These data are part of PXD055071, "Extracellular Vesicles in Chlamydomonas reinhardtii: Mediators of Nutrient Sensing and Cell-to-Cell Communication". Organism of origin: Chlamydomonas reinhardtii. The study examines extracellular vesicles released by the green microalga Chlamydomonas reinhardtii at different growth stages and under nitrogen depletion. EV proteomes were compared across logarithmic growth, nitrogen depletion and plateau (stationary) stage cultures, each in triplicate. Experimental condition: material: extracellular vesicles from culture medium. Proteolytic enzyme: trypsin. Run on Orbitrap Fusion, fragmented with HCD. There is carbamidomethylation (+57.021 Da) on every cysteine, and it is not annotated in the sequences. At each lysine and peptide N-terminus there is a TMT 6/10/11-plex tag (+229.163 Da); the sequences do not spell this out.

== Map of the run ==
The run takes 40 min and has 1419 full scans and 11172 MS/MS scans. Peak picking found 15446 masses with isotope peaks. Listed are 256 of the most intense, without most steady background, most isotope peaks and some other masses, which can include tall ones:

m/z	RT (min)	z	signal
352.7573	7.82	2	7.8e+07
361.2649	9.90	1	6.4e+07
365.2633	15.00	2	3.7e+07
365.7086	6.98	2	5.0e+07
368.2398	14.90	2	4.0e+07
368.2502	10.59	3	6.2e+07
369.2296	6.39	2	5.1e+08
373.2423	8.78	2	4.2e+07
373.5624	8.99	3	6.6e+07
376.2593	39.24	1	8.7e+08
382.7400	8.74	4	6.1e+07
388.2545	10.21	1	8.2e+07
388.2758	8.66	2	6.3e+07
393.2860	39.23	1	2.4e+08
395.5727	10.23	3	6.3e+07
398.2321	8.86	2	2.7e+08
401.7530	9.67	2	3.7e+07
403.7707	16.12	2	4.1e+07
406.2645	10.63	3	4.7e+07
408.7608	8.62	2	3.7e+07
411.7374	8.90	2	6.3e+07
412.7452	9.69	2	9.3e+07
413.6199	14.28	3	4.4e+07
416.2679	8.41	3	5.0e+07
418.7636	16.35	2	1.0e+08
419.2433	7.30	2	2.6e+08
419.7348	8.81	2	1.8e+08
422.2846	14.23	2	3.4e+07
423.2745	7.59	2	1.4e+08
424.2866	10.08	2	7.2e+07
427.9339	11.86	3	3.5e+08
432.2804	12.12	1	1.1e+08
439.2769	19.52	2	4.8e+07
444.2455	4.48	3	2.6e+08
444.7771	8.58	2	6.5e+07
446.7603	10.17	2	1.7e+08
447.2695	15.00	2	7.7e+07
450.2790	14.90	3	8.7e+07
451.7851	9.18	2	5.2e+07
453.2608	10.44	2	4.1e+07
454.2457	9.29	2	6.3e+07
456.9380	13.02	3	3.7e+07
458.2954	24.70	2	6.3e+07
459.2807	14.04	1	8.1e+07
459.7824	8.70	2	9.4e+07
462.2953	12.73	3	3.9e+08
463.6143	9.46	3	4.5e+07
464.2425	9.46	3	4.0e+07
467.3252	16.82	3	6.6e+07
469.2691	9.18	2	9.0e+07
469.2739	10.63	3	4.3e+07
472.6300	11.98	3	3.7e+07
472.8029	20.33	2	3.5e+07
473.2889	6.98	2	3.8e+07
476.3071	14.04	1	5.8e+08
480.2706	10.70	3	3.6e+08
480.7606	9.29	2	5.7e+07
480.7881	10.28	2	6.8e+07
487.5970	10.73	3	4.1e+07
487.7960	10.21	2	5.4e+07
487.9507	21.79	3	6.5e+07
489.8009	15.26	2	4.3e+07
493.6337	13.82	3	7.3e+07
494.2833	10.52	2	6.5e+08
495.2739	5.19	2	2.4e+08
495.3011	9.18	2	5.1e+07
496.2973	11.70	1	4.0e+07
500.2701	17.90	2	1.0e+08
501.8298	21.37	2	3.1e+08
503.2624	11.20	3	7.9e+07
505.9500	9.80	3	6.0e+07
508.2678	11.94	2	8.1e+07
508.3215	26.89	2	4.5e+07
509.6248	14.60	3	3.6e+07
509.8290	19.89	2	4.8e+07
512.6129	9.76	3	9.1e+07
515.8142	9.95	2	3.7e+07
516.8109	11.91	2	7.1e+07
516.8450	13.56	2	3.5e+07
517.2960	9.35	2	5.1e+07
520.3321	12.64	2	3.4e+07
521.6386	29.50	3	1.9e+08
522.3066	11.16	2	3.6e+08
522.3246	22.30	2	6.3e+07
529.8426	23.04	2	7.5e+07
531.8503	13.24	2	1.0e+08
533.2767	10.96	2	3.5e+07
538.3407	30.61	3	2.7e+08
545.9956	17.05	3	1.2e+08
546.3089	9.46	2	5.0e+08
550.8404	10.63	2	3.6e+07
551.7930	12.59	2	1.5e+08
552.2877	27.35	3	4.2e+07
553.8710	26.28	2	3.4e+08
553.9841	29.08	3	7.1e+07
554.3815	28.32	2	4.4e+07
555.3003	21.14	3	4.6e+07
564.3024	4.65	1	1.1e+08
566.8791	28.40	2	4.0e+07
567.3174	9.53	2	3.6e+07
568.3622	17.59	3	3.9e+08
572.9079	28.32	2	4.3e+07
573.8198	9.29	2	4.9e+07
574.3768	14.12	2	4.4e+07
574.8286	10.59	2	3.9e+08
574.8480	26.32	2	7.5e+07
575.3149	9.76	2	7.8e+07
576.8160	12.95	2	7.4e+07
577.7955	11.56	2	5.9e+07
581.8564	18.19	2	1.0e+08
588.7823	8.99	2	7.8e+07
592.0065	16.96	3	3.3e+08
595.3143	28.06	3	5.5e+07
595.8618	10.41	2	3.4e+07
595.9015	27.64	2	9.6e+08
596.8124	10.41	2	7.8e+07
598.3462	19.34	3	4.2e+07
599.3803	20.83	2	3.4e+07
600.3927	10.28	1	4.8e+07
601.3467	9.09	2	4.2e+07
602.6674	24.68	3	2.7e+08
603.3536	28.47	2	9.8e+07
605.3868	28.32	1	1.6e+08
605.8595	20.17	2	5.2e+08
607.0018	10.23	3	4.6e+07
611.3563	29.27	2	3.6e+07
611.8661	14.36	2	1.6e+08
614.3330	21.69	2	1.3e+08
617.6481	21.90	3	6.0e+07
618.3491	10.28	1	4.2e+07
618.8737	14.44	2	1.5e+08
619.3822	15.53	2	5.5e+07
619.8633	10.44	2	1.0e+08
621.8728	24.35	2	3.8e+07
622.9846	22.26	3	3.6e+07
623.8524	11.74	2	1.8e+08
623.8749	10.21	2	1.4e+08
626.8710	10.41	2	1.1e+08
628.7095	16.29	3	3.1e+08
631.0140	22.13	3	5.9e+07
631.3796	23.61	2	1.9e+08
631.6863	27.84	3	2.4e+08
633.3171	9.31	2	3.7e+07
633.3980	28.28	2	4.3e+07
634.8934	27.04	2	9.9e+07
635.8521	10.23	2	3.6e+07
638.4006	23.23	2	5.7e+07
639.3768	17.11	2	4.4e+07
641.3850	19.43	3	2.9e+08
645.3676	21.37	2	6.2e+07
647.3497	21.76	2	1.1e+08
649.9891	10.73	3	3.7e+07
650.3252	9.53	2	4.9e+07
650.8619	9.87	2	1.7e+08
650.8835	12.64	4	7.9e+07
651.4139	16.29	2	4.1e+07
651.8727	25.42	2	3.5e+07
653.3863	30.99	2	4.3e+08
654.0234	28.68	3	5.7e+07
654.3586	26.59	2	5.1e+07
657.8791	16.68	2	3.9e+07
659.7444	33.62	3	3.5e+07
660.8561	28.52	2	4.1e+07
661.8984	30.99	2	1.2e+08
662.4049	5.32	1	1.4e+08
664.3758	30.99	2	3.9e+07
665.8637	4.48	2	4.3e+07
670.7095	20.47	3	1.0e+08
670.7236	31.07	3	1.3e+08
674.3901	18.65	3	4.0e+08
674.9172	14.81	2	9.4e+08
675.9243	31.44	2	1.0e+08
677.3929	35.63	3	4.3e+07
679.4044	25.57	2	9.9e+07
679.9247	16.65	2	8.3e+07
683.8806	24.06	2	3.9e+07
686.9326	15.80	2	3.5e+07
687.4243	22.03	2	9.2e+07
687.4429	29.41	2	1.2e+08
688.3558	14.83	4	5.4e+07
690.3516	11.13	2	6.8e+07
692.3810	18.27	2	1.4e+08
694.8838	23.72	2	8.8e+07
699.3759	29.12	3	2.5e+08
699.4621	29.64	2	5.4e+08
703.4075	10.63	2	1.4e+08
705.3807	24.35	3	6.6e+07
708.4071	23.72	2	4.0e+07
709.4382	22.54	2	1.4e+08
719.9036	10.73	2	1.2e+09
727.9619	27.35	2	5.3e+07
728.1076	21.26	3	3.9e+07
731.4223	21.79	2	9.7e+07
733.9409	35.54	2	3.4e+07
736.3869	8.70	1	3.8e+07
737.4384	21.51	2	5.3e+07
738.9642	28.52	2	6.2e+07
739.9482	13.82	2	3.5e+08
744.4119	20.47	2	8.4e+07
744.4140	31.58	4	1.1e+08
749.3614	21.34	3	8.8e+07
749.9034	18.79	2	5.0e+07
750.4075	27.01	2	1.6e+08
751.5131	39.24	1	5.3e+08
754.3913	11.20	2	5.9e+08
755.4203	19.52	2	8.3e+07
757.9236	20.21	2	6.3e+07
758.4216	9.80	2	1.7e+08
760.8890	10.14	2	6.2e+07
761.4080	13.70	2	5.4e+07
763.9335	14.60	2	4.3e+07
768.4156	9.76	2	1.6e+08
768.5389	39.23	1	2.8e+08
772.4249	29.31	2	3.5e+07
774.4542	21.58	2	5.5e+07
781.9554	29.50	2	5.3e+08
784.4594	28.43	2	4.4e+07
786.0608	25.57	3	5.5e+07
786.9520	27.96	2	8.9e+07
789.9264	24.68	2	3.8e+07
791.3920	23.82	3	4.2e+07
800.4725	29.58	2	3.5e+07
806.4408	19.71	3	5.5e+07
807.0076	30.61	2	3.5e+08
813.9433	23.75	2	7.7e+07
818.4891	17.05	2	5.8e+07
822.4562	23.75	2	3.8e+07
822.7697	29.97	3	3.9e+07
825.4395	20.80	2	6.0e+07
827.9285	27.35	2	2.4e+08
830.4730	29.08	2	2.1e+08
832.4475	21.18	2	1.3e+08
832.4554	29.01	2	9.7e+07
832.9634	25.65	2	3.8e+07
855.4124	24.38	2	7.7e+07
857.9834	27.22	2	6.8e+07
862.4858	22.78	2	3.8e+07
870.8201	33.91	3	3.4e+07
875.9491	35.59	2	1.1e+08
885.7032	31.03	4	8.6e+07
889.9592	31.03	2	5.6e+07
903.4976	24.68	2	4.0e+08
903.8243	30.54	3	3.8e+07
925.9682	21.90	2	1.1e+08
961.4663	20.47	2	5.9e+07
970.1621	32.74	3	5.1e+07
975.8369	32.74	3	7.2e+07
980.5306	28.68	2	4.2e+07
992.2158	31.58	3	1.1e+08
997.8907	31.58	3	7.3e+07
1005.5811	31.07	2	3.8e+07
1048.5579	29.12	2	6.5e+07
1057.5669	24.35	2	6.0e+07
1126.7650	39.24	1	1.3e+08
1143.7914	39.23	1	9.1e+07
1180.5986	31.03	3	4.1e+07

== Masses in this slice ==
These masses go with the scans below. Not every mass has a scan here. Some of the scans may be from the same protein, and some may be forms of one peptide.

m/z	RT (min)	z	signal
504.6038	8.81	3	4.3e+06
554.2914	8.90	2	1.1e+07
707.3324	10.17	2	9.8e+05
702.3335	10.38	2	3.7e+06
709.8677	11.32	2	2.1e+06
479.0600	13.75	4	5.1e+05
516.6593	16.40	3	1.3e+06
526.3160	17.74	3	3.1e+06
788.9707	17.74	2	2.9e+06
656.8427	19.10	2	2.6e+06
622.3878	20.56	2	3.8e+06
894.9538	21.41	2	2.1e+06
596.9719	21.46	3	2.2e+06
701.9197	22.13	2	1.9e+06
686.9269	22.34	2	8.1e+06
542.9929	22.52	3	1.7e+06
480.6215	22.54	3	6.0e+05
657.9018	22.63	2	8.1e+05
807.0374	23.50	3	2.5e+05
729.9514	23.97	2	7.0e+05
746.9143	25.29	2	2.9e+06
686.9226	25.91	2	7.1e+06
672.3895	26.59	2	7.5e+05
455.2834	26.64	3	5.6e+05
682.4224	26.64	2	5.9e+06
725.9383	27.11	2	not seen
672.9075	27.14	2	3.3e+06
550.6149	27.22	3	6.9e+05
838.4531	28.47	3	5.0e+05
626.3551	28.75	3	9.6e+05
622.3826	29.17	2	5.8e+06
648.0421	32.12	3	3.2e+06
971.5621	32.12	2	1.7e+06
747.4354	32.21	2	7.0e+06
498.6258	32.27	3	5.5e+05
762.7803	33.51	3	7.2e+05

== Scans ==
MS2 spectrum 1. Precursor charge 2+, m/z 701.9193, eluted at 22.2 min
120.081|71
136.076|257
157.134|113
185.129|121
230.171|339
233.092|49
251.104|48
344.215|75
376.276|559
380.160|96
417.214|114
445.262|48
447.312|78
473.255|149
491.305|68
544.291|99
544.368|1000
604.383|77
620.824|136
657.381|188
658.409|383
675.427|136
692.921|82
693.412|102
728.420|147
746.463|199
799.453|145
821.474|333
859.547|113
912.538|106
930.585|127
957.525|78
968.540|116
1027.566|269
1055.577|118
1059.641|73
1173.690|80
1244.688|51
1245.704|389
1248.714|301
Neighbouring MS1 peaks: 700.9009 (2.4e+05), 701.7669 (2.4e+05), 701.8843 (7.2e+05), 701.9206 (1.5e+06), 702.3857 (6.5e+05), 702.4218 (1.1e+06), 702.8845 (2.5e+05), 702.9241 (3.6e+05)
Leading candidate: NEALAALDK
Reliability: very strong
From: Proton pump-interactor 1 (CHLRE_03g194350v5, A0A2K3DYI3)
Peaks accounted for: internal-AL-CO (157.134), internal-AL (185.129), cleaved tag (230.171), b1 (344.215), y1 (376.276), a2 (445.262), b2 (473.255), y2 (491.305), b3 (544.291), y3 (604.383), b4 (657.381), y4 (675.427), precursor-H2O^2 (692.921), precursor-NH3^2 (693.412), b5 (728.420), y5 (746.463), b6 (799.453), y6 (859.547), b7 (912.538), y7 (930.585), b8 (1027.566)

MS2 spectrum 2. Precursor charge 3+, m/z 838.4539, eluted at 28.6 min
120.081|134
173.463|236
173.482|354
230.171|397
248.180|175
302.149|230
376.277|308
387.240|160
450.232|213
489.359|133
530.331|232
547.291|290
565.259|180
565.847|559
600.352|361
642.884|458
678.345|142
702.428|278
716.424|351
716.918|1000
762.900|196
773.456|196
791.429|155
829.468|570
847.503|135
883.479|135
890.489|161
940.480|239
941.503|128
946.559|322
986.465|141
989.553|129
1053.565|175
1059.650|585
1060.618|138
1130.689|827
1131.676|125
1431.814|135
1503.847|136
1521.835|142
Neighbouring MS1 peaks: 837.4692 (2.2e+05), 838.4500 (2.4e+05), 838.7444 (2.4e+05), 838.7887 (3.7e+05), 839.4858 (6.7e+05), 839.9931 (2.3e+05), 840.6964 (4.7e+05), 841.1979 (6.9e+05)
Leading candidate: AEGLPADGLSAQNAVVILN[Deamidated]STSR
Reliability: very strong
From: Cytoplasmic dynein 2 heavy chain 1 (DHC1B, Q9SMH5)
Peaks accounted for: cleaved tag (230.171), y4 (450.232), y5 (565.259), b4 (600.352), y6 (678.345), y7 (791.429), b7 (883.479), y8 (890.489), b8 (940.480), y9 (989.553), b9 (1053.565), y10 (1060.618)

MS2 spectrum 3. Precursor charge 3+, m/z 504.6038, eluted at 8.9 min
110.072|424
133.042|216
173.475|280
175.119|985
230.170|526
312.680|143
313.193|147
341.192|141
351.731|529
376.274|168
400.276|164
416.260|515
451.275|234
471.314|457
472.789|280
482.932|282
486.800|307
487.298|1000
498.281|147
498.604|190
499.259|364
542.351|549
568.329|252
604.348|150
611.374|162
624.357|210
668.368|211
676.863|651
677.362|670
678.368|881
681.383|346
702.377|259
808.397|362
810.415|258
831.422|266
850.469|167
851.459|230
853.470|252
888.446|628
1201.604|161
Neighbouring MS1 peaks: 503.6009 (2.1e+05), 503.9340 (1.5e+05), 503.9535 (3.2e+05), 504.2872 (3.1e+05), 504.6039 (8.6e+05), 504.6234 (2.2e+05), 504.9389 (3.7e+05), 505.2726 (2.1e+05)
Leading candidate: AVAACEGHAGAIR
Reliability: very strong
From: Pre-mRNA-processing factor 19 (CHLRE_02g073650v5, A8I9S6)
Peaks accounted for: imm. H (110.072), imm. C(cam) (133.042), y1 (175.119), cleaved tag (230.170), y6^2 (312.680), y7^2 (341.192), b2 (400.276), y4 (416.260), b3 (471.314), y5 (487.298), precursor-H2O^3 (498.604), b4 (542.351), y6 (624.357), y7 (681.383), b5 (702.377), y8 (810.415), b6 (831.422), b7 (888.446)

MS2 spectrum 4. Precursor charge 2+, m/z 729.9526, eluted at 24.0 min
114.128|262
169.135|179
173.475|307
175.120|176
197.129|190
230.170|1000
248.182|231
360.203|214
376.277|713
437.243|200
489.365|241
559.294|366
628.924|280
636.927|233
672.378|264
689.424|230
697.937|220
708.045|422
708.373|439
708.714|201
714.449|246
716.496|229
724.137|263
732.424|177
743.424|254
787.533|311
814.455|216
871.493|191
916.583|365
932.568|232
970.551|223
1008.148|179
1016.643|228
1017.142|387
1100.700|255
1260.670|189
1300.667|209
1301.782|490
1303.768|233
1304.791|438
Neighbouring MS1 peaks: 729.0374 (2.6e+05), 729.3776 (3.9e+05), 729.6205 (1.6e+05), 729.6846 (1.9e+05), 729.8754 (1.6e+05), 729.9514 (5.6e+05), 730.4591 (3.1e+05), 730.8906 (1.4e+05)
Leading candidate: EAEIAAGVLK
Reliability: very strong
From: tRNA (guanine(26)-N(2))-dimethyltransferase (CHLRE_10g422000v5, A0A2K3D992)
Peaks accounted for: cleaved tag (230.170), y1 (376.277), y2 (489.365), b3 (559.294), b4 (672.378), y5 (716.496), b5 (743.424), y6 (787.533), b6 (814.455), b7 (871.493), b8 (970.551), y9 (1100.700)

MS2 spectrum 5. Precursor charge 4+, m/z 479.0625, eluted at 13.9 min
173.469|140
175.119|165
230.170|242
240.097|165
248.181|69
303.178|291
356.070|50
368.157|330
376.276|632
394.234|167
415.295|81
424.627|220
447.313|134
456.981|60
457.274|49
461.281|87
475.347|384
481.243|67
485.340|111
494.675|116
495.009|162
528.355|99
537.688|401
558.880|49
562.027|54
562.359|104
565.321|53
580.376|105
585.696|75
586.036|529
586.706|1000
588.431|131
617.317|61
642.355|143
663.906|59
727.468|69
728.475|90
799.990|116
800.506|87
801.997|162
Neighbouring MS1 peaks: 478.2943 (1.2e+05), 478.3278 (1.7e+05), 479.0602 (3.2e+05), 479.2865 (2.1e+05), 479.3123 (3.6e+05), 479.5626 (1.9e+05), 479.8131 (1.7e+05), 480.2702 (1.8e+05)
Leading candidate: KVVKEPLEQR
Reliability: strong
From: Cytoplasmic dynein 2 heavy chain 1 (DHC1B, Q9SMH5)
Peaks accounted for: y1 (175.119), cleaved tag (230.170), y2 (303.178), b5^3 (424.627), b6^3 (456.981), b7^3 (494.675), b7^3 iso1 (495.009), b8^3 (537.688), b9^3 (580.376), y5 (642.355), y9^2 (663.906)

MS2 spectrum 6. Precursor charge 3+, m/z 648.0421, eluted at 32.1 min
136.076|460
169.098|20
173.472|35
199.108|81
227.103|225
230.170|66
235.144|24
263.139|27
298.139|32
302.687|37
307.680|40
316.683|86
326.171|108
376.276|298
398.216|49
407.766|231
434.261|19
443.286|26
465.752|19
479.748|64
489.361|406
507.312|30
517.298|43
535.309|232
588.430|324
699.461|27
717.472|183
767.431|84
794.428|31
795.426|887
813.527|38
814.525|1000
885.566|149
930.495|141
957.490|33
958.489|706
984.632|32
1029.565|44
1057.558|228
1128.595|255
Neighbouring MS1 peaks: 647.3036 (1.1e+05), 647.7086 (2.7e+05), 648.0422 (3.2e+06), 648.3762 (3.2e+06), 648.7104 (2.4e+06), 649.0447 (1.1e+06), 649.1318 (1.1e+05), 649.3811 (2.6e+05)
Leading candidate: FGTPYYVAPEVLK
Reliability: very strong
From: Calcium-dependent protein kinase (CHLRE_13g571700v5, A8HSJ3)
Peaks accounted for: imm. Y (136.076), internal-AP (169.098), internal-TP (199.108), internal-PE (227.103), cleaved tag (230.170), internal-YV-CO (235.144), internal-YV (263.139), internal-APE (298.139), internal-PEV (326.171), y1 (376.276), y5^2 (407.766), b2 (434.261), y6^2 (443.286), y2 (489.361), a3 (507.312), b3-H2O (517.298), b3 (535.309), y3 (588.430), y4-H2O (699.461), y4 (717.472), a5 (767.431), b5 (795.426), y5 (814.525), y6 (885.566), a6 (930.495), b6 (958.489), y7 (984.632), a7 (1029.565), b7 (1057.558), b8 (1128.595)

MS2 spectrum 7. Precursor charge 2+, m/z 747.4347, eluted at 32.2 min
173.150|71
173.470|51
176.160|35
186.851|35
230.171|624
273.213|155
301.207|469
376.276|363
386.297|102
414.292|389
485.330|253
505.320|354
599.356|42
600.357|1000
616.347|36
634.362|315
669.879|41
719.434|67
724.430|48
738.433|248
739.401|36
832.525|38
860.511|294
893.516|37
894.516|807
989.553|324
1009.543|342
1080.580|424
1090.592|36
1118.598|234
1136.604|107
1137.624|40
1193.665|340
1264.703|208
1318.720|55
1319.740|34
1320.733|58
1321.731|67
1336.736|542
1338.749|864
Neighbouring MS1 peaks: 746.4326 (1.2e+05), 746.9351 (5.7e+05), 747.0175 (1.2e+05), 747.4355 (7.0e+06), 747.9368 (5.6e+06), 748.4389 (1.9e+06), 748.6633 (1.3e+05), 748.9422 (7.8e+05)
Leading candidate: ALADFLEEK
Reliability: very strong
From: Cytoplasmic dynein 2 heavy chain 1 (DHC1B, Q9SMH5)
Peaks accounted for: cleaved tag (230.171), a1 (273.213), b1 (301.207), y1 (376.276), a2 (386.297), b2 (414.292), b3 (485.330), y2 (505.320), b4 (600.357), y3-H2O (616.347), y3 (634.362), precursor-H2O^2 (738.433), b6 (860.511), y5 (894.516), b7 (989.553), y6 (1009.543), y7 (1080.580), b8 (1118.598), y8 (1193.665)

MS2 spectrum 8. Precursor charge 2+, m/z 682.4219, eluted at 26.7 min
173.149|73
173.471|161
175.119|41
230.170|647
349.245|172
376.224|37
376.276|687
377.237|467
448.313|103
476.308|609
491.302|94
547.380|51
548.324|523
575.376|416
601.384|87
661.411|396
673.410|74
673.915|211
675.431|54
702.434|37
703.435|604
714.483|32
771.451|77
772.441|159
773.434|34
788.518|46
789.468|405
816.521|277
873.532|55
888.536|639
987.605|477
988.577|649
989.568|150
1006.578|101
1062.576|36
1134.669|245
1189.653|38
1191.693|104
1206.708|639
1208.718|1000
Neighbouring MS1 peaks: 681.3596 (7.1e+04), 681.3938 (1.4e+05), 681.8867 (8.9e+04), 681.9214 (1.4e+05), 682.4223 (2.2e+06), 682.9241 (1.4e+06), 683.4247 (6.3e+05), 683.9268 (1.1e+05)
Leading candidate: FVVQIGDK
Reliability: very strong
From: Cytoplasmic dynein 2 heavy chain 1 (DHC1B, Q9SMH5)
Peaks accounted for: cleaved tag (230.170), a1 (349.245), y1 (376.276), b1 (377.237), a2 (448.313), b2 (476.308), y2 (491.302), a3 (547.380), y3 (548.324), b3 (575.376), y4 (661.411), precursor-H2O^2 (673.410), precursor-NH3^2 (673.915), b4 (703.435), y5-H2O (771.451), y5-NH3 (772.441), y5 (789.468), b5 (816.521), y6 (888.536), y7 (987.605), b7 (988.577)

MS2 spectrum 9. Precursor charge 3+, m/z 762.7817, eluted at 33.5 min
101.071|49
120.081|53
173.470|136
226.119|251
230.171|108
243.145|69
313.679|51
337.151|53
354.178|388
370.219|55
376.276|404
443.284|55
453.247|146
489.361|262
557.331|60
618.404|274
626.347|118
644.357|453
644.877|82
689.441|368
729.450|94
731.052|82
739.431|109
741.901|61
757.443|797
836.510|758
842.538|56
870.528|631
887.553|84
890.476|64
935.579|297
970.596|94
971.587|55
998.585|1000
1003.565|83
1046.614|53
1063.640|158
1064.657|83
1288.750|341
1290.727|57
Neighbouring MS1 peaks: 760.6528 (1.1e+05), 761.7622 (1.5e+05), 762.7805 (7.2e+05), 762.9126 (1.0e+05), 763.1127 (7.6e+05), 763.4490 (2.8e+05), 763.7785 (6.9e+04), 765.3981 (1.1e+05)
Leading candidate: AAAGGSLIQPQQVFAEIK
Reliability: very strong
From: Cytoplasmic dynein 2 heavy chain 1 (DHC1B, Q9SMH5)
Peaks accounted for: imm. Q (101.071), imm. F (120.081), internal-QP (226.119), cleaved tag (230.171), internal-QPQ (354.178), y1 (376.276), b3 (443.284), internal-PQQV (453.247), y2 (489.361), b5 (557.331), y3 (618.404), b6-H2O (626.347), b6 (644.357), y9^2 (644.877), y4 (689.441), a7 (729.450), b7-H2O (739.431), b7 (757.443), y5 (836.510), b8 (870.528), y6 (935.579), a9 (970.596), b9 (998.585), y7-NH3 (1046.614), y7 (1063.640), y9 (1288.750)

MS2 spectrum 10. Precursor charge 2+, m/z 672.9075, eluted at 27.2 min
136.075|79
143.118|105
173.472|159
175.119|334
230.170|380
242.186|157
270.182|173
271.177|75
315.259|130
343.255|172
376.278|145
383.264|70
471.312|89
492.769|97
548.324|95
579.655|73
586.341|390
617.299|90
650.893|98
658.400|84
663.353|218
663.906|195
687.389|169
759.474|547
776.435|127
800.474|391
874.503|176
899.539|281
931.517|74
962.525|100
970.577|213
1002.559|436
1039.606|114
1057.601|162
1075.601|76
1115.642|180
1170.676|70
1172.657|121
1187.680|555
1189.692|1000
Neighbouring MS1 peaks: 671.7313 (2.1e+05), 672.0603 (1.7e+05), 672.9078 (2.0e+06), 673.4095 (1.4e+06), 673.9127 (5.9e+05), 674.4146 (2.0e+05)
Leading candidate: LQDTLVASLR
Reliability: very strong
From: Cytoplasmic dynein 2 heavy chain 1 (DHC1B, Q9SMH5)
Peaks accounted for: y1 (175.119), cleaved tag (230.170), y2-NH3 (271.177), a1 (315.259), b1 (343.255), b2 (471.312), b3 (586.341), precursor-H2O^2 (663.906), b4 (687.389), y7 (759.474), b5 (800.474), y8 (874.503), b6 (899.539), b7 (970.577), y9 (1002.559), b8-H2O (1039.606), b8 (1057.601)

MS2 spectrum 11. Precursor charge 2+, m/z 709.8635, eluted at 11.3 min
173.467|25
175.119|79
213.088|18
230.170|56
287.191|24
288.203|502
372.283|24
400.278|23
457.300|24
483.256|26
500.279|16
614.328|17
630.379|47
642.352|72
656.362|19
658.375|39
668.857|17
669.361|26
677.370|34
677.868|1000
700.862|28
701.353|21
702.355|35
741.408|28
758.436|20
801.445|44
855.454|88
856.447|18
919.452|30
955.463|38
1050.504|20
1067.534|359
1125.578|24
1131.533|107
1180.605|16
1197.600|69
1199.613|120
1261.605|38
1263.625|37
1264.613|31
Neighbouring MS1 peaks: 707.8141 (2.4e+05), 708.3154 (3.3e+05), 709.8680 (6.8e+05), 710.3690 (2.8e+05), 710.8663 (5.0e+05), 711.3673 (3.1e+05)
Leading candidate: GLGSNM[Oxidation]NPDIR
Reliability: strong
From: Cytoplasmic dynein 2 heavy chain 1 (DHC1B, Q9SMH5)
Peaks accounted for: y1 (175.119), cleaved tag (230.170), b1 (287.191), y2 (288.203), a2 (372.283), b2 (400.278), b3 (457.300), y4-NH3 (483.256), y4 (500.279), y5 (614.328), a5 (630.379), b5 (658.375), precursor-CH4SO^2 (677.868), precursor-H2O^2 (700.862), precursor-NH3^2 (701.353), b6-CH4SO (741.408), b7-CH4SO (855.454), b7 (919.452), y9-CH4SO (955.463), b9-CH4SO (1067.534), b9 (1131.533)

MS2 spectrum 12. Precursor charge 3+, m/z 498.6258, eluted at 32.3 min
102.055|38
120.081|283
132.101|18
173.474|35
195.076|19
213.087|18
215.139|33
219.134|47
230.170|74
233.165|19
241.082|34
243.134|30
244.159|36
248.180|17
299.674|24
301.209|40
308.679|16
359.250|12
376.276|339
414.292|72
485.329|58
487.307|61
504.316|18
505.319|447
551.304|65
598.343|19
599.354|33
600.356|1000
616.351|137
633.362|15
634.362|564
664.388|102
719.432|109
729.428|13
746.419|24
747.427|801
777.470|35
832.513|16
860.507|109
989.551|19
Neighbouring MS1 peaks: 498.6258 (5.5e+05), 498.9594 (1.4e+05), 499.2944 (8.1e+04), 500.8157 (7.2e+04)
Same neutral mass as scan 7, at another charge and at about the same time. Recurring here: that scan's b2, b3, b4, b6, b7, y1, y2 and y3.
Leading candidate: ALADFLEEK
Reliability: very strong
From: Cytoplasmic dynein 2 heavy chain 1 (DHC1B, Q9SMH5)
Peaks accounted for: imm. E (102.055), imm. F (120.081), internal-LE-CO (215.139), cleaved tag (230.170), internal-LE (243.134), y2-H2O^2 (244.159), b1 (301.209), y3-H2O^2 (308.679), y1-NH3 (359.250), y1 (376.276), b2 (414.292), b3 (485.329), y2-H2O (487.307), y2 (505.319), b4 (600.356), y3-H2O (616.351), y3 (634.362), a5 (719.432), y4-H2O (729.428), b5 (747.427), a6 (832.513), b6 (860.507), b7 (989.551)

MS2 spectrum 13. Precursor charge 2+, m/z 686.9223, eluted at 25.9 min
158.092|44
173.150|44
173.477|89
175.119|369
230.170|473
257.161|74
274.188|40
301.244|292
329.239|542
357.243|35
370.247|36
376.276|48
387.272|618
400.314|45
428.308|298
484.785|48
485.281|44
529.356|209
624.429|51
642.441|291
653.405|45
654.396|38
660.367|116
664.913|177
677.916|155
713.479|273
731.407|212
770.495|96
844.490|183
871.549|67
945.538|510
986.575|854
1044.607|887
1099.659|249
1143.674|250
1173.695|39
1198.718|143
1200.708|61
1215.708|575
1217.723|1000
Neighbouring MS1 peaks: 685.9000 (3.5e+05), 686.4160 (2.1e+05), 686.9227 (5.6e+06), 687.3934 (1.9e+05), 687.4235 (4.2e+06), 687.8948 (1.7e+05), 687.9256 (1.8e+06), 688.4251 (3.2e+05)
Leading candidate: VVTLAGTDLVR
Reliability: very strong
From: Cytoplasmic dynein 2 heavy chain 1 (DHC1B, Q9SMH5)
Peaks accounted for: y1-NH3 (158.092), y1 (175.119), cleaved tag (230.170), y2-NH3 (257.161), y2 (274.188), a1 (301.244), b1 (329.239), y3-NH3 (370.247), y3 (387.272), a2 (400.314), b2 (428.308), b3 (529.356), b4-H2O (624.429), b4 (642.441), y6 (660.367), precursor-H2O^2 (677.916), b5 (713.479), y7 (731.407), b6 (770.495), y8 (844.490), b7 (871.549), y9 (945.538), b8 (986.575), y10 (1044.607), b9 (1099.659), b10 (1198.718)

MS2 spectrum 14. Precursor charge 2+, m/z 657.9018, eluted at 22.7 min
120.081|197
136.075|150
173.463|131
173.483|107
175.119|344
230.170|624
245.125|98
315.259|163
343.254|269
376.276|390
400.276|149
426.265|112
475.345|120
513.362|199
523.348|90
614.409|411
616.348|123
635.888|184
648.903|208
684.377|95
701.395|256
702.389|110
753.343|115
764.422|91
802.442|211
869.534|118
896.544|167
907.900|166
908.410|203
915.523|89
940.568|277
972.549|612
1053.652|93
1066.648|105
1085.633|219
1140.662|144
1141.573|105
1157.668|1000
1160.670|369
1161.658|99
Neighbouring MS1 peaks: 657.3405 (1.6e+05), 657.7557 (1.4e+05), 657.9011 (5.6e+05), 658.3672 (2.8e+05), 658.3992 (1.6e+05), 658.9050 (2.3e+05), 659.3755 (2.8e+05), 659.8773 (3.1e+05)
Leading candidate: LGLTPSAALSR
Reliability: very strong
From: ABC transporter domain-containing protein (CHLRE_16g693203v5, A0A2K3CSF0)
Peaks accounted for: y1 (175.119), cleaved tag (230.170), y2-NH3 (245.125), a1 (315.259), b1 (343.254), b2 (400.276), b3 (513.362), b4 (614.409), y7 (701.395), y8 (802.442), b7 (869.534), y9 (915.523), b8 (940.568), y10 (972.549), b9 (1053.652)

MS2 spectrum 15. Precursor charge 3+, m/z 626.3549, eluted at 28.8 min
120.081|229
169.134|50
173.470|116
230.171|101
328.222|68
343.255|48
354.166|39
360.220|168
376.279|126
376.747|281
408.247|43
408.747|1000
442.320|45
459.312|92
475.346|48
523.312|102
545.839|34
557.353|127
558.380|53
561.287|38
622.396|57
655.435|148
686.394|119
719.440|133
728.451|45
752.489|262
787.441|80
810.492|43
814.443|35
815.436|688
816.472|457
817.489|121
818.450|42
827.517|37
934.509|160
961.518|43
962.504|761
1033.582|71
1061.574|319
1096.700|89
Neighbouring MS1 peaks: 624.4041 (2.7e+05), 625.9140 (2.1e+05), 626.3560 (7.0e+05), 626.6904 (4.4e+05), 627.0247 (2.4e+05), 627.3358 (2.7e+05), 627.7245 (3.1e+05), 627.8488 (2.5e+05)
Leading candidate: IVDEEFVPPVM[Oxidation]K
Reliability: very strong
From: Proton pump-interactor 1 (CHLRE_03g194350v5, A0A2K3DYI3)
Peaks accounted for: imm. F (120.081), cleaved tag (230.171), y4-CH4SO^2 (328.222), b1 (343.255), y4^2 (360.220), y1 (376.279), y5-CH4SO^2 (376.747), y5^2 (408.747), b2 (442.320), y2-CH4SO (459.312), y2 (523.312), b3 (557.353), y3-CH4SO (558.380), y4-CH4SO (655.435), b4 (686.394), y4 (719.440), y5-CH4SO (752.489), a5 (787.441), b5 (815.436), a6 (934.509), b6 (962.504), a7 (1033.582), b7 (1061.574)

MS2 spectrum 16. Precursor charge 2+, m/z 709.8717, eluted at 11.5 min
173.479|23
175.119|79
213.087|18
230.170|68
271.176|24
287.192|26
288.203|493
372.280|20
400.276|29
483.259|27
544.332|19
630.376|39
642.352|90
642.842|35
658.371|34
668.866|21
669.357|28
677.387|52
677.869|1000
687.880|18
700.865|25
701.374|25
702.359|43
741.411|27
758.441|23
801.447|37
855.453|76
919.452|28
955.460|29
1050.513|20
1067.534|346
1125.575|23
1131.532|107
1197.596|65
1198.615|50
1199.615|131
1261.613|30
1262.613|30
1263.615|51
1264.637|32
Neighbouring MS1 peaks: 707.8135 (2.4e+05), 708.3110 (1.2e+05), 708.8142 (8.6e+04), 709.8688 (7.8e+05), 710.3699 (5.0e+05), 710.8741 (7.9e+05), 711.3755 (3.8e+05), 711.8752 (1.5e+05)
The same precursor as scan 11 and at about the same time. The peaks in common include scan 11's b1, b2, b5, b7, b9, y1 and y2.
Leading candidate: GLGSNM[Oxidation]NPDIR
Reliability: strong
From: Cytoplasmic dynein 2 heavy chain 1 (DHC1B, Q9SMH5)
Peaks accounted for: y1 (175.119), cleaved tag (230.170), y2-NH3 (271.176), b1 (287.192), y2 (288.203), a2 (372.280), b2 (400.276), y4-NH3 (483.259), b4 (544.332), a5 (630.376), b5 (658.371), precursor-CH4SO^2 (677.869), precursor-H2O^2 (700.865), b6-CH4SO (741.411), b7-CH4SO (855.453), b7 (919.452), y9-CH4SO (955.460), b9-CH4SO (1067.534), b9 (1131.532)

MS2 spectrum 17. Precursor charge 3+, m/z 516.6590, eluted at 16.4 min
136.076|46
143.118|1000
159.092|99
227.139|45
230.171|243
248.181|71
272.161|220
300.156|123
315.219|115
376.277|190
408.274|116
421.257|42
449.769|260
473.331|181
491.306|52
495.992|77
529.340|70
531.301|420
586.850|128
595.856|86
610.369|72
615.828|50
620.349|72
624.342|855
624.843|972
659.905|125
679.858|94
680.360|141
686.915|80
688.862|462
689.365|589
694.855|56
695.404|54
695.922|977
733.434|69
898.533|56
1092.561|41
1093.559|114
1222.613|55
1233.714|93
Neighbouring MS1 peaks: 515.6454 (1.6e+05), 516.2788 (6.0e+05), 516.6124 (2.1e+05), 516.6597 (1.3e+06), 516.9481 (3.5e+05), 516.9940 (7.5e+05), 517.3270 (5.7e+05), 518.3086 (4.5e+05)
Leading candidate: VKELEDK
Reliability: strong
From: Proton pump-interactor 1 (CHLRE_03g194350v5, A0A2K3DYI3)
Peaks accounted for: cleaved tag (230.171), y1 (376.277), b3^2 (408.274), y2 (491.306), b5^2 (529.340), b6^2 (586.850), y6^2 (610.369), y3 (620.349), y4 (733.434)

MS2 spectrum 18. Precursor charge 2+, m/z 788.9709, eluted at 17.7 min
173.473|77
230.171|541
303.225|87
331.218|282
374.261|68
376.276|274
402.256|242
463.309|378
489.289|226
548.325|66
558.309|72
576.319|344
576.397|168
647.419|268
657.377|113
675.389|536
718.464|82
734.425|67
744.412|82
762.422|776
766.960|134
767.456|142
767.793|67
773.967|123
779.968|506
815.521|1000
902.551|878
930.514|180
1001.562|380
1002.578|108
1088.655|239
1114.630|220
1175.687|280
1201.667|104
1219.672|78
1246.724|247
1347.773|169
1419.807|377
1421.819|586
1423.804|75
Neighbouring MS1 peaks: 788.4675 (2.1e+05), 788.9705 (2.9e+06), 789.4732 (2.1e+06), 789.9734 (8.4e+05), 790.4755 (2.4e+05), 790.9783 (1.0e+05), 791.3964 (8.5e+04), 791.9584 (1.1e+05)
Leading candidate: TASSVSPAALSK
Reliability: very strong
From: Cytoplasmic dynein 2 heavy chain 1 (DHC1B, Q9SMH5)
Peaks accounted for: cleaved tag (230.171), a1 (303.225), b1 (331.218), a2 (374.261), y1 (376.276), b2 (402.256), y2 (463.309), b3 (489.289), a4 (548.325), b4-H2O (558.309), b4 (576.319), y3 (576.397), b5-H2O (657.377), b5 (675.389), y5 (718.464), a6 (734.425), b6-H2O (744.412), b6 (762.422), precursor-H2O^2 (779.968), y6 (815.521), y7 (902.551), b8 (930.514), y9 (1088.655), b10 (1114.630), y10 (1175.687), b11 (1201.667), y11 (1246.724)

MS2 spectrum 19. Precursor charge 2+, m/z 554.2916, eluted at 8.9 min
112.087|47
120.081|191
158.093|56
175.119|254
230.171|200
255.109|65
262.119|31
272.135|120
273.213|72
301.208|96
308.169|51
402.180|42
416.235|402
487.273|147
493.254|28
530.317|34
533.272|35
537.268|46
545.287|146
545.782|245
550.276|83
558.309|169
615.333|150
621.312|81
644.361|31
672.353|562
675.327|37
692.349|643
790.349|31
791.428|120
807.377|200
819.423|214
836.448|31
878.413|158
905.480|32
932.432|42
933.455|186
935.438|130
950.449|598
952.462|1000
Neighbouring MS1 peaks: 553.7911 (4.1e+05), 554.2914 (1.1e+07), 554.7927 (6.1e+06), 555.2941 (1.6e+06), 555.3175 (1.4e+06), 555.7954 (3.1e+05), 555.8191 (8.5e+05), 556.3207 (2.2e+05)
Leading candidate: ADAAGGFNR
Reliability: very strong
From: Cytoplasmic dynein 2 heavy chain 1 (DHC1B, Q9SMH5)
Peaks accounted for: imm. R-NH3 (112.087), imm. F (120.081), y1-NH3 (158.093), y1 (175.119), cleaved tag (230.171), internal-FN (262.119), y2-NH3 (272.135), a1 (273.213), b1 (301.208), b2 (416.235), b3 (487.273), y4 (493.254), a4 (530.317), precursor-H2O^2 (545.287), precursor-NH3^2 (545.782), y5 (550.276), b4 (558.309), b5 (615.333), y6 (621.312), a6 (644.361), b6 (672.353), y7-NH3 (675.327), y7 (692.349), y8-NH3 (790.349), a7 (791.428), y8 (807.377), b7 (819.423)

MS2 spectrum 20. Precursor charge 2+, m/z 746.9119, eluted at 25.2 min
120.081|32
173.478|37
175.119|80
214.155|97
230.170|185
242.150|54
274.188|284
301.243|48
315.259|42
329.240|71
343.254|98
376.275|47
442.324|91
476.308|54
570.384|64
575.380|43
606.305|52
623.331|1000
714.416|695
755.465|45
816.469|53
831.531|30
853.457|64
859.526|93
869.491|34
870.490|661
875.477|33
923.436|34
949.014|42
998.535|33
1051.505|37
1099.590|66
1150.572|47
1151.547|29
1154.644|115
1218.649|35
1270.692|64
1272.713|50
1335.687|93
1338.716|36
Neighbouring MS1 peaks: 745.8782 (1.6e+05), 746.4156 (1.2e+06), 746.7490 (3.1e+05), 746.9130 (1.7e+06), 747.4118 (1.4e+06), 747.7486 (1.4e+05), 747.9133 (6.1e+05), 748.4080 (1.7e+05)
Leading candidate: LVQGGADPGFFR
Reliability: very strong
From: Cytosolic endo-beta-N-acetylglucosaminidase TIM barrel domain-containing protein (CHLRE_13g582250v5, A0A2K3D0F9)
Peaks accounted for: imm. F (120.081), y1 (175.119), cleaved tag (230.170), a1 (315.259), b1 (343.254), b2 (442.324), b3 (570.384), y5-NH3 (606.305), y5 (623.331), b6 (755.465), b7-NH3 (853.457), b7 (870.490), y9 (923.436), y10 (1051.505), y11 (1150.572)

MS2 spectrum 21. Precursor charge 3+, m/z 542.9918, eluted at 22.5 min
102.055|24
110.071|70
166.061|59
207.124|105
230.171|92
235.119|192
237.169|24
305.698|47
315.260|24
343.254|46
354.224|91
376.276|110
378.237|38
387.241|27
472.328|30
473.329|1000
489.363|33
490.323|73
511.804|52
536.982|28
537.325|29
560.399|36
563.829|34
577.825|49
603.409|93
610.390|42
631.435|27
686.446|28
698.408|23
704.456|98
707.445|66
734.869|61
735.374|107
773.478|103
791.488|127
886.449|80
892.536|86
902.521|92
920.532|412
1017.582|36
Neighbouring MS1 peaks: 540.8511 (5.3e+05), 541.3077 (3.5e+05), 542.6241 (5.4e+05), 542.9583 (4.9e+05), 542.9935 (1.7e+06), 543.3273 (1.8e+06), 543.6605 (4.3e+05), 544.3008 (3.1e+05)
Leading candidate: IFLTSEPHPK
Reliability: very strong
From: Cytoplasmic dynein 2 heavy chain 1 (DHC1B, Q9SMH5)
Peaks accounted for: imm. E (102.055), imm. H (110.071), internal-PH-CO (207.124), cleaved tag (230.171), internal-PH (235.119), y2^2 (237.169), y3^2 (305.698), a1 (315.260), b1 (343.254), y4^2 (354.224), y1 (376.276), y2 (473.329), b2 (490.323), b8^2 (577.825), b3 (603.409), y3 (610.390), b4-H2O (686.446), b4 (704.456), y4 (707.445), b5-H2O (773.478), b5 (791.488), a6 (892.536), b6-H2O (902.521), b6 (920.532), b7 (1017.582)

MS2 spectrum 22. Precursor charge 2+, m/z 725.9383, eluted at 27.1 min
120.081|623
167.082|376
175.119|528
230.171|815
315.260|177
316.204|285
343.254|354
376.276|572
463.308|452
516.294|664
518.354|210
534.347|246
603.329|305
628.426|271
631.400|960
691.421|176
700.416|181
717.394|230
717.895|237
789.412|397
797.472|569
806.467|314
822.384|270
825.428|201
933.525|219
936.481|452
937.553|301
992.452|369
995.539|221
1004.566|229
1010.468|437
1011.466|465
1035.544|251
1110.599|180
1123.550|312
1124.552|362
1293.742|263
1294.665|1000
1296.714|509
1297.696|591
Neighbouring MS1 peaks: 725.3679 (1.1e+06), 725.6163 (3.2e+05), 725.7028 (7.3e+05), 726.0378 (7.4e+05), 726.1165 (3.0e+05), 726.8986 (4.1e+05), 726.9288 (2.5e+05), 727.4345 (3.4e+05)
Leading candidate: LLGFTGDAAK
Reliability: very strong
From: Protein kinase domain-containing protein (CHLRE_12g517600v5, A8J691)
Peaks accounted for: imm. F (120.081), cleaved tag (230.171), a1 (315.260), b1 (343.254), y1 (376.276), y3 (518.354), b7 (933.525), y8 (995.539), b8 (1004.566)

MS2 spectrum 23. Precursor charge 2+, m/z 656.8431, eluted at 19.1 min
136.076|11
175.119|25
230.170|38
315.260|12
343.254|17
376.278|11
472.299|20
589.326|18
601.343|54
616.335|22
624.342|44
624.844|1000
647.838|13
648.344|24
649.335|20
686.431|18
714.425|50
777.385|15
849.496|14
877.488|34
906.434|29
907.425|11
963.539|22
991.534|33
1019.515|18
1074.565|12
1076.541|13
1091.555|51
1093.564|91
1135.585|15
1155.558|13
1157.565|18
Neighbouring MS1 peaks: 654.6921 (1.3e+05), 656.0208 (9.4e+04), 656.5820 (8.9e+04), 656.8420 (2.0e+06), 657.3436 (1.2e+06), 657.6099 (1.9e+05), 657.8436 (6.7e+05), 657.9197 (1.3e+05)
Leading candidate: LEEIYNM[Oxidation]R
Reliability: very strong
From: Cytoplasmic dynein 2 heavy chain 1 (DHC1B, Q9SMH5)
Peaks accounted for: imm. Y (136.076), y1 (175.119), cleaved tag (230.170), a1 (315.260), b1 (343.254), b2 (472.299), b3 (601.343), precursor-CH4SO^2 (624.844), precursor-H2O^2 (647.838), y5-CH4SO (648.344), a4 (686.431), b4 (714.425), a5 (849.496), b5 (877.488), y7-CH4SO (906.434), a6 (963.539), b6 (991.534), b7-CH4SO (1074.565)

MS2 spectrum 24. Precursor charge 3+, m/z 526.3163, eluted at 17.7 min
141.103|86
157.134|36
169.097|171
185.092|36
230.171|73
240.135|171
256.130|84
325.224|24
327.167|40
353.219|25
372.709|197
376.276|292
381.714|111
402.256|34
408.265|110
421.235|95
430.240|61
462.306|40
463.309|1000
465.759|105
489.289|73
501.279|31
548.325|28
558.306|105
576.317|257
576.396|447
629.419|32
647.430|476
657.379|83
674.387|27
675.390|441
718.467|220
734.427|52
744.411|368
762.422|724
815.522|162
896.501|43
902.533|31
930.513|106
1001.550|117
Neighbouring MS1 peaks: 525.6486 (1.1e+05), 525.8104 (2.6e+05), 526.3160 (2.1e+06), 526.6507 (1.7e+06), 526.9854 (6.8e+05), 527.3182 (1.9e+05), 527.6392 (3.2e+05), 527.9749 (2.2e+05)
Same neutral mass as scan 18, at another charge and at about the same time. Shared peaks include scan 18's b5, b6, b8, y1, y2, y3, y5 and y6.
Leading candidate: TASSVSPAALSK
Reliability: very strong
From: Cytoplasmic dynein 2 heavy chain 1 (DHC1B, Q9SMH5)
Peaks accounted for: internal-PA-CO (141.103), internal-PA (169.097), internal-SP (185.092), cleaved tag (230.171), internal-PAA (240.135), internal-SPA (256.130), internal-SPAA (327.167), internal-PAAL (353.219), y1 (376.276), b2 (402.256), y6^2 (408.265), y2 (463.309), b3 (489.289), a4 (548.325), b4-H2O (558.306), b4 (576.317), y3 (576.396), y4-H2O (629.419), y4 (647.430), b5-H2O (657.379), b5 (675.390), y5 (718.467), a6 (734.427), b6-H2O (744.411), b6 (762.422), y6 (815.522), b8 (930.513), b9 (1001.550)

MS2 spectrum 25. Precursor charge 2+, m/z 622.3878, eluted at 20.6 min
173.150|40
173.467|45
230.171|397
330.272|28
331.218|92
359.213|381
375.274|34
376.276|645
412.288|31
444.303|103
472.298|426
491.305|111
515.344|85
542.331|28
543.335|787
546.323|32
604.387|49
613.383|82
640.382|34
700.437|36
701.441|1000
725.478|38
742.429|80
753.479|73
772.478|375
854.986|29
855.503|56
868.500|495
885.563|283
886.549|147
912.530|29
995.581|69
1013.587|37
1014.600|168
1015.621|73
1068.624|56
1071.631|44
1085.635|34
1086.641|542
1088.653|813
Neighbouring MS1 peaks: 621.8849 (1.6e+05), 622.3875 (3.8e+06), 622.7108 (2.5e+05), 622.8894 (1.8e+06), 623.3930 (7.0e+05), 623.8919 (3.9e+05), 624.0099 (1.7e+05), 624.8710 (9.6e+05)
Leading candidate: ELAPLDK
Reliability: very strong
From: Cytoplasmic dynein 2 heavy chain 1 (DHC1B, Q9SMH5)
Peaks accounted for: cleaved tag (230.171), a1 (331.218), b1 (359.213), y1 (376.276), a2 (444.303), b2 (472.298), y2 (491.305), a3 (515.344), b3 (543.335), y3 (604.387), precursor-H2O^2 (613.383), b4 (640.382), y4 (701.441), a5 (725.478), b5 (753.479), y5 (772.478), b6 (868.500), y6 (885.563)

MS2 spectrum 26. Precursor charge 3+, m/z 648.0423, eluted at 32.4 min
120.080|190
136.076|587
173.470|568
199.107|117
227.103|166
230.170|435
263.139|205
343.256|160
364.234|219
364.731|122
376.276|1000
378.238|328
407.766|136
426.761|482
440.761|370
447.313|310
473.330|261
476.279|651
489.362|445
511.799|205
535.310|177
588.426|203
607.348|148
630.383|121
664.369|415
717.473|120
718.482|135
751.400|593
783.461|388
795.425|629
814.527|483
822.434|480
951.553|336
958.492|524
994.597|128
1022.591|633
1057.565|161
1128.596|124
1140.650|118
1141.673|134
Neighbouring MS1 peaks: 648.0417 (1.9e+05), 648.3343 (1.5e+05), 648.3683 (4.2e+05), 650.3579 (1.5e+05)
The same precursor as scan 6 and at about the same time. Recurring here: that scan's b7, b8, y1, y2, y3, y4, y5 and y5^2.
Leading candidate: FGTPYYVAPEVLK
Reliability: very strong
From: Calcium-dependent protein kinase (CHLRE_13g571700v5, A8HSJ3)
Peaks accounted for: imm. F (120.080), imm. Y (136.076), cleaved tag (230.170), y1 (376.276), y5^2 (407.766), y2 (489.362), b3 (535.310), y3 (588.426), y4 (717.473), b5 (795.425), y5 (814.527), b6 (958.492), b7 (1057.565), b8 (1128.596)

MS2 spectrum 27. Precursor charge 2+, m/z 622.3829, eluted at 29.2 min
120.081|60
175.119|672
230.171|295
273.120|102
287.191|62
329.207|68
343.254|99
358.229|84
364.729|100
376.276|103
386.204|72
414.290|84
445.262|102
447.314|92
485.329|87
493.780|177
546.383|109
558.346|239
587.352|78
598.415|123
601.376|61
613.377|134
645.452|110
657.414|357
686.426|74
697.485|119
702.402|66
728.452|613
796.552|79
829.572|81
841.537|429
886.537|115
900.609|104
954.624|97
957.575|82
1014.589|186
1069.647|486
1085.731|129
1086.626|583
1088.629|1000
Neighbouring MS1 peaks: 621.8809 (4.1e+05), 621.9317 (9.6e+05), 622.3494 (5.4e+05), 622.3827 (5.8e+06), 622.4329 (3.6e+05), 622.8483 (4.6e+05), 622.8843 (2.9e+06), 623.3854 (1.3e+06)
Leading candidate: GASLVALIDR
Reliability: very strong
From: Cytoplasmic dynein 2 heavy chain 1 (DHC1B, Q9SMH5)
Peaks accounted for: y1 (175.119), cleaved tag (230.171), y2-NH3 (273.120), b1 (287.191), b2 (358.229), y3-NH3 (386.204), b3 (445.262), b4 (558.346), y5 (587.352), precursor-H2O^2 (613.377), b5 (657.414), y6 (686.426), b6 (728.452), b7 (841.537), y8 (886.537), b8 (954.624), y9 (957.575), b9 (1069.647)

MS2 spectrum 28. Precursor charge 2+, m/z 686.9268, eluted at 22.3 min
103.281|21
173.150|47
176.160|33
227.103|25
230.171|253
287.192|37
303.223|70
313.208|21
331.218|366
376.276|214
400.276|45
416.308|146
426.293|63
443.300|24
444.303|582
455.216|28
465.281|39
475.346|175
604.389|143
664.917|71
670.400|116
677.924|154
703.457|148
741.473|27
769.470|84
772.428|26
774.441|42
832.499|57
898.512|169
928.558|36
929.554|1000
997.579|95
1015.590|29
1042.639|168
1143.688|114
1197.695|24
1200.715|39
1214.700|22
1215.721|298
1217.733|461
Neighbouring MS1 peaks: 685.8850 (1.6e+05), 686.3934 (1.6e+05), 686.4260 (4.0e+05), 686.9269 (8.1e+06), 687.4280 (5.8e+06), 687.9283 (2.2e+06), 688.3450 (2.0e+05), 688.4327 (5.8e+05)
Leading candidate: TLPEVEVK
Reliability: very strong
From: Cytoplasmic dynein 2 heavy chain 1 (DHC1B, Q9SMH5)
Peaks accounted for: internal-PE (227.103), cleaved tag (230.171), a1 (303.223), b1 (331.218), y1 (376.276), a2 (416.308), b2-H2O (426.293), b2 (444.303), internal-PEVE (455.216), y6^2 (465.281), y2 (475.346), y3 (604.389), b4 (670.400), precursor-H2O^2 (677.924), y4 (703.457), a5 (741.473), b5 (769.470), y5 (832.499), b6 (898.512), y6 (929.554), b7 (997.579), y7 (1042.639)

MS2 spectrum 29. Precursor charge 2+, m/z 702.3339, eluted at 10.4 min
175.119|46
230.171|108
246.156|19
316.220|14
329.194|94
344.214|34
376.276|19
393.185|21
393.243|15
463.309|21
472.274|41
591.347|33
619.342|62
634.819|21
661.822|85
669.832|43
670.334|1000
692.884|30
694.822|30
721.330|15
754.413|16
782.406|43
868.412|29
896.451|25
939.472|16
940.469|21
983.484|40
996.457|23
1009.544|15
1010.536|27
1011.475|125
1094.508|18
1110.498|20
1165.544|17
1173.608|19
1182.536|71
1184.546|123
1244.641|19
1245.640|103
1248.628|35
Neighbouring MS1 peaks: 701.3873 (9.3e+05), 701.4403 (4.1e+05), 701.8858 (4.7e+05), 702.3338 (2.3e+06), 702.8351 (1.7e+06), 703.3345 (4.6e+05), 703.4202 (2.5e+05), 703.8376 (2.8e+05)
Leading candidate: NQFYNDM[Oxidation]AR
Reliability: very strong
From: Cytoplasmic dynein 2 heavy chain 1 (DHC1B, Q9SMH5)
Peaks accounted for: y1 (175.119), cleaved tag (230.171), y2 (246.156), a1 (316.220), y3-CH4SO (329.194), b1 (344.214), b2 (472.274), a3 (591.347), b3 (619.342), precursor-CH4SO^2 (670.334), y6-CH4SO (721.330), a4 (754.413), b4 (782.406), b5 (896.451), a6 (983.484), y8-CH4SO (996.457), b6 (1011.475), b7-CH4SO (1094.508), b8-CH4SO (1165.544)

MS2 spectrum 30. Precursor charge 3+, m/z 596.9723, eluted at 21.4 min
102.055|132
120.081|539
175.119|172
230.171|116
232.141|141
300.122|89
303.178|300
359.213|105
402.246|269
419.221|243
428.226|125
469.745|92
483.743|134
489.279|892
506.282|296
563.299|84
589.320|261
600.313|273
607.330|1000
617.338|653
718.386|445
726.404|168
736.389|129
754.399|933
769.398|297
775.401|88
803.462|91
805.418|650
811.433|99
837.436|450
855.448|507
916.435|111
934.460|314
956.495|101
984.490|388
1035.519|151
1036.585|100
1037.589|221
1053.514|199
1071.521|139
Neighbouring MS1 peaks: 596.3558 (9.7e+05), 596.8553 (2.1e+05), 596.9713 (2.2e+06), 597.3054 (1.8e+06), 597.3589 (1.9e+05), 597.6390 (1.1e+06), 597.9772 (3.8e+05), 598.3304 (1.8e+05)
Leading candidate: EFTFTESTQSVAGR
Reliability: very strong
From: Cytoplasmic dynein 2 heavy chain 1 (DHC1B, Q9SMH5)
Peaks accounted for: imm. E (102.055), imm. F (120.081), y1 (175.119), cleaved tag (230.171), y2 (232.141), y3 (303.178), b1 (359.213), y4 (402.246), y5 (489.279), b2 (506.282), b3-H2O (589.320), y6-NH3 (600.313), b3 (607.330), y6 (617.338), y7 (718.386), a4 (726.404), b4-H2O (736.389), b4 (754.399), y8 (805.418), b5-H2O (837.436), b5 (855.448), y9 (934.460), a6 (956.495), b6 (984.490), b7-H2O (1053.514), b7 (1071.521)

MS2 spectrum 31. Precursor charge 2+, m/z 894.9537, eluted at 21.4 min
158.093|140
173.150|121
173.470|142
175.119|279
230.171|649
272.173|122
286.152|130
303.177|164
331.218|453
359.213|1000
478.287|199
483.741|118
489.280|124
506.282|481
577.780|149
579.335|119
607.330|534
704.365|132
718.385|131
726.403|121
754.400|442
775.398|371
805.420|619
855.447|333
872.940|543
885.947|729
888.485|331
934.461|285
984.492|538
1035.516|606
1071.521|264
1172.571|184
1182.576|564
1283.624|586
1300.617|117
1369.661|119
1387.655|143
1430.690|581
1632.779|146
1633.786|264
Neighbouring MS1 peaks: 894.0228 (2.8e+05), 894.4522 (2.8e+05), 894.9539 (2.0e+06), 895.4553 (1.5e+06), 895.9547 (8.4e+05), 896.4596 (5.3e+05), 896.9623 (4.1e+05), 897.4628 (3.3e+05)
Same neutral mass as scan 30, at another charge and at about the same time. Recurring here: that scan's b6, b7, y1, y3, y5, y7, y8 and y9.
Leading candidate: EFTFTESTQSVAGR
Reliability: very strong
From: Cytoplasmic dynein 2 heavy chain 1 (DHC1B, Q9SMH5)
Peaks accounted for: y1-NH3 (158.093), y1 (175.119), cleaved tag (230.171), y3-NH3 (286.152), y3 (303.177), a1 (331.218), b1 (359.213), a2 (478.287), y5 (489.280), b2 (506.282), a3 (579.335), b3 (607.330), y7 (718.385), a4 (726.403), b4 (754.400), y8 (805.420), b5 (855.447), precursor-H2O^2 (885.947), y9 (934.461), b6 (984.492), y10 (1035.516), b7 (1071.521), b8 (1172.571), y11 (1182.576), y12 (1283.624), b9 (1300.617), b10-H2O (1369.661), b10 (1387.655), y13 (1430.690)

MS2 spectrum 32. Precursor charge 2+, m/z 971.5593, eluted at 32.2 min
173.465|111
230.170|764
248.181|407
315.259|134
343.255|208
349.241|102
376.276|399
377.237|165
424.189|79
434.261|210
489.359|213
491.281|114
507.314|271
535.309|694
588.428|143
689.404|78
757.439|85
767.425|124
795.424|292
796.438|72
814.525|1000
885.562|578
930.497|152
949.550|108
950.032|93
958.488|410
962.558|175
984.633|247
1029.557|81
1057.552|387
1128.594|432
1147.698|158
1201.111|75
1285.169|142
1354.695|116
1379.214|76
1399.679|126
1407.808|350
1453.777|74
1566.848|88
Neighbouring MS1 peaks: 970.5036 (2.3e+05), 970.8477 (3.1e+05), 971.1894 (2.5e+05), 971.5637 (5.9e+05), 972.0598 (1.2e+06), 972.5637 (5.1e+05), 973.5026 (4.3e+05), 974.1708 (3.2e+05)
Same neutral mass as scan 6, in a different charge state and at about the same time. Shared peaks include scan 6's b7, b8, y1, y2, y3, y5, y6 and y7.
Leading candidate: FGTPYYVAPEVLK
Reliability: very strong
From: Calcium-dependent protein kinase (CHLRE_13g571700v5, A8HSJ3)
Peaks accounted for: cleaved tag (230.170), a1 (349.241), y1 (376.276), b1 (377.237), internal-PYY (424.189), b2 (434.261), y2 (489.359), a3 (507.314), b3 (535.309), y3 (588.428), a5 (767.425), b5 (795.424), y5 (814.525), y6 (885.562), a6 (930.497), b6 (958.488), precursor-H2O^2 (962.558), y7 (984.633), a7 (1029.557), b7 (1057.552), b8 (1128.594), y8 (1147.698), b10 (1354.695), y10 (1407.808), b11 (1453.777), b12 (1566.848)

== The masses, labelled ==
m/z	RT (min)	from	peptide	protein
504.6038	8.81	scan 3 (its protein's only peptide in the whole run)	AVAACEGHAGAIR	Pre-mRNA-processing factor 19 (A8I9S6) (rests on one peptide)
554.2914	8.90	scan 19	ADAAGGFNR	DHC1B
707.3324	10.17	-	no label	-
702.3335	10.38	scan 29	NQFYNDM[Oxidation]AR	DHC1B
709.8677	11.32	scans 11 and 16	GLGSNM[Oxidation]NPDIR	DHC1B
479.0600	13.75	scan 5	KVVKEPLEQR	DHC1B
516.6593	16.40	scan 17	VKELEDK	Proton pump-interactor 1 (A0A2K3DYI3)
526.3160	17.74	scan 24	TASSVSPAALSK	DHC1B
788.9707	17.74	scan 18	TASSVSPAALSK	DHC1B
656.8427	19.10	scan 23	LEEIYNM[Oxidation]R	DHC1B
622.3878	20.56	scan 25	ELAPLDK	DHC1B
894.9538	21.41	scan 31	EFTFTESTQSVAGR	DHC1B
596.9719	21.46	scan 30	EFTFTESTQSVAGR	DHC1B
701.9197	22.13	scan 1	NEALAALDK	Proton pump-interactor 1 (A0A2K3DYI3)
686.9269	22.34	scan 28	TLPEVEVK	DHC1B
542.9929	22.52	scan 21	IFLTSEPHPK	DHC1B
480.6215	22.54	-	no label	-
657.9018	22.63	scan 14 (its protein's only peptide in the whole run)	LGLTPSAALSR	ABC transporter domain-containing protein (A0A2K3CSF0) (rests on one peptide)
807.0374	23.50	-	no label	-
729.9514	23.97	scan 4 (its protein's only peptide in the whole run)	EAEIAAGVLK	tRNA (guanine(26)-N(2))-dimethyltransferase (A0A2K3D992) (rests on one peptide)
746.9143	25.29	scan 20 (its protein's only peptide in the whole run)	LVQGGADPGFFR	Cytosolic endo-beta-N-acetylglucosaminidase TIM barrel domain-containing protein (A0A2K3D0F9) (rests on one peptide)
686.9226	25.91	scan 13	VVTLAGTDLVR	DHC1B
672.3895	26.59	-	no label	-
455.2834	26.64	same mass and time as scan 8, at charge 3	FVVQIGDK	DHC1B
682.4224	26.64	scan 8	FVVQIGDK	DHC1B
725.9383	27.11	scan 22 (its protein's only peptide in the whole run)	LLGFTGDAAK	Protein kinase domain-containing protein (A8J691) (rests on one peptide)
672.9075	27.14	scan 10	LQDTLVASLR	DHC1B
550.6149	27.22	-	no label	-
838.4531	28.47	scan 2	AEGLPADGLSAQNAVVILN[Deamidated]STSR	DHC1B
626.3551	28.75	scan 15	IVDEEFVPPVM[Oxidation]K	Proton pump-interactor 1 (A0A2K3DYI3)
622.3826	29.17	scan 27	GASLVALIDR	DHC1B
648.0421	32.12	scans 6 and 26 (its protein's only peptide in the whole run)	FGTPYYVAPEVLK	Calcium-dependent protein kinase (A8HSJ3) (rests on one peptide)
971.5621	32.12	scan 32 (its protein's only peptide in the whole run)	FGTPYYVAPEVLK	Calcium-dependent protein kinase (A8HSJ3) (rests on one peptide)
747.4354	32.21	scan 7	ALADFLEEK	DHC1B
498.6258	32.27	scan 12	ALADFLEEK	DHC1B
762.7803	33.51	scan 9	AAAGGSLIQPQQVFAEIK	DHC1B

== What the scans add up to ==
- Scans 1, 15 and 17: 3 peptides of Proton pump-interactor 1 (CHLRE_03g194350v5, A0A2K3DYI3). These scans cover residues 172-178, 280-288 and 480-491 of its 652 residues.
- Scans 2, 5, 7, 8, 9, 10, 11, 12, 13, 16, 18, 19, 21, 23, 24, 25, 27, 28, 29, 30 and 31: 17 peptides of Cytoplasmic dynein 2 heavy chain 1 (DHC1B, Q9SMH5). These scans cover residues 358-365, 455-472, 756-766, 824-831, 981-990, 1335-1348, 1477-1485, 2095-2104, 2252-2271, 2499-2510, 2771-2777, 3271-3293, 3370-3377, 3820-3829, 4036-4044 and 4099-4108 of its 4334 residues.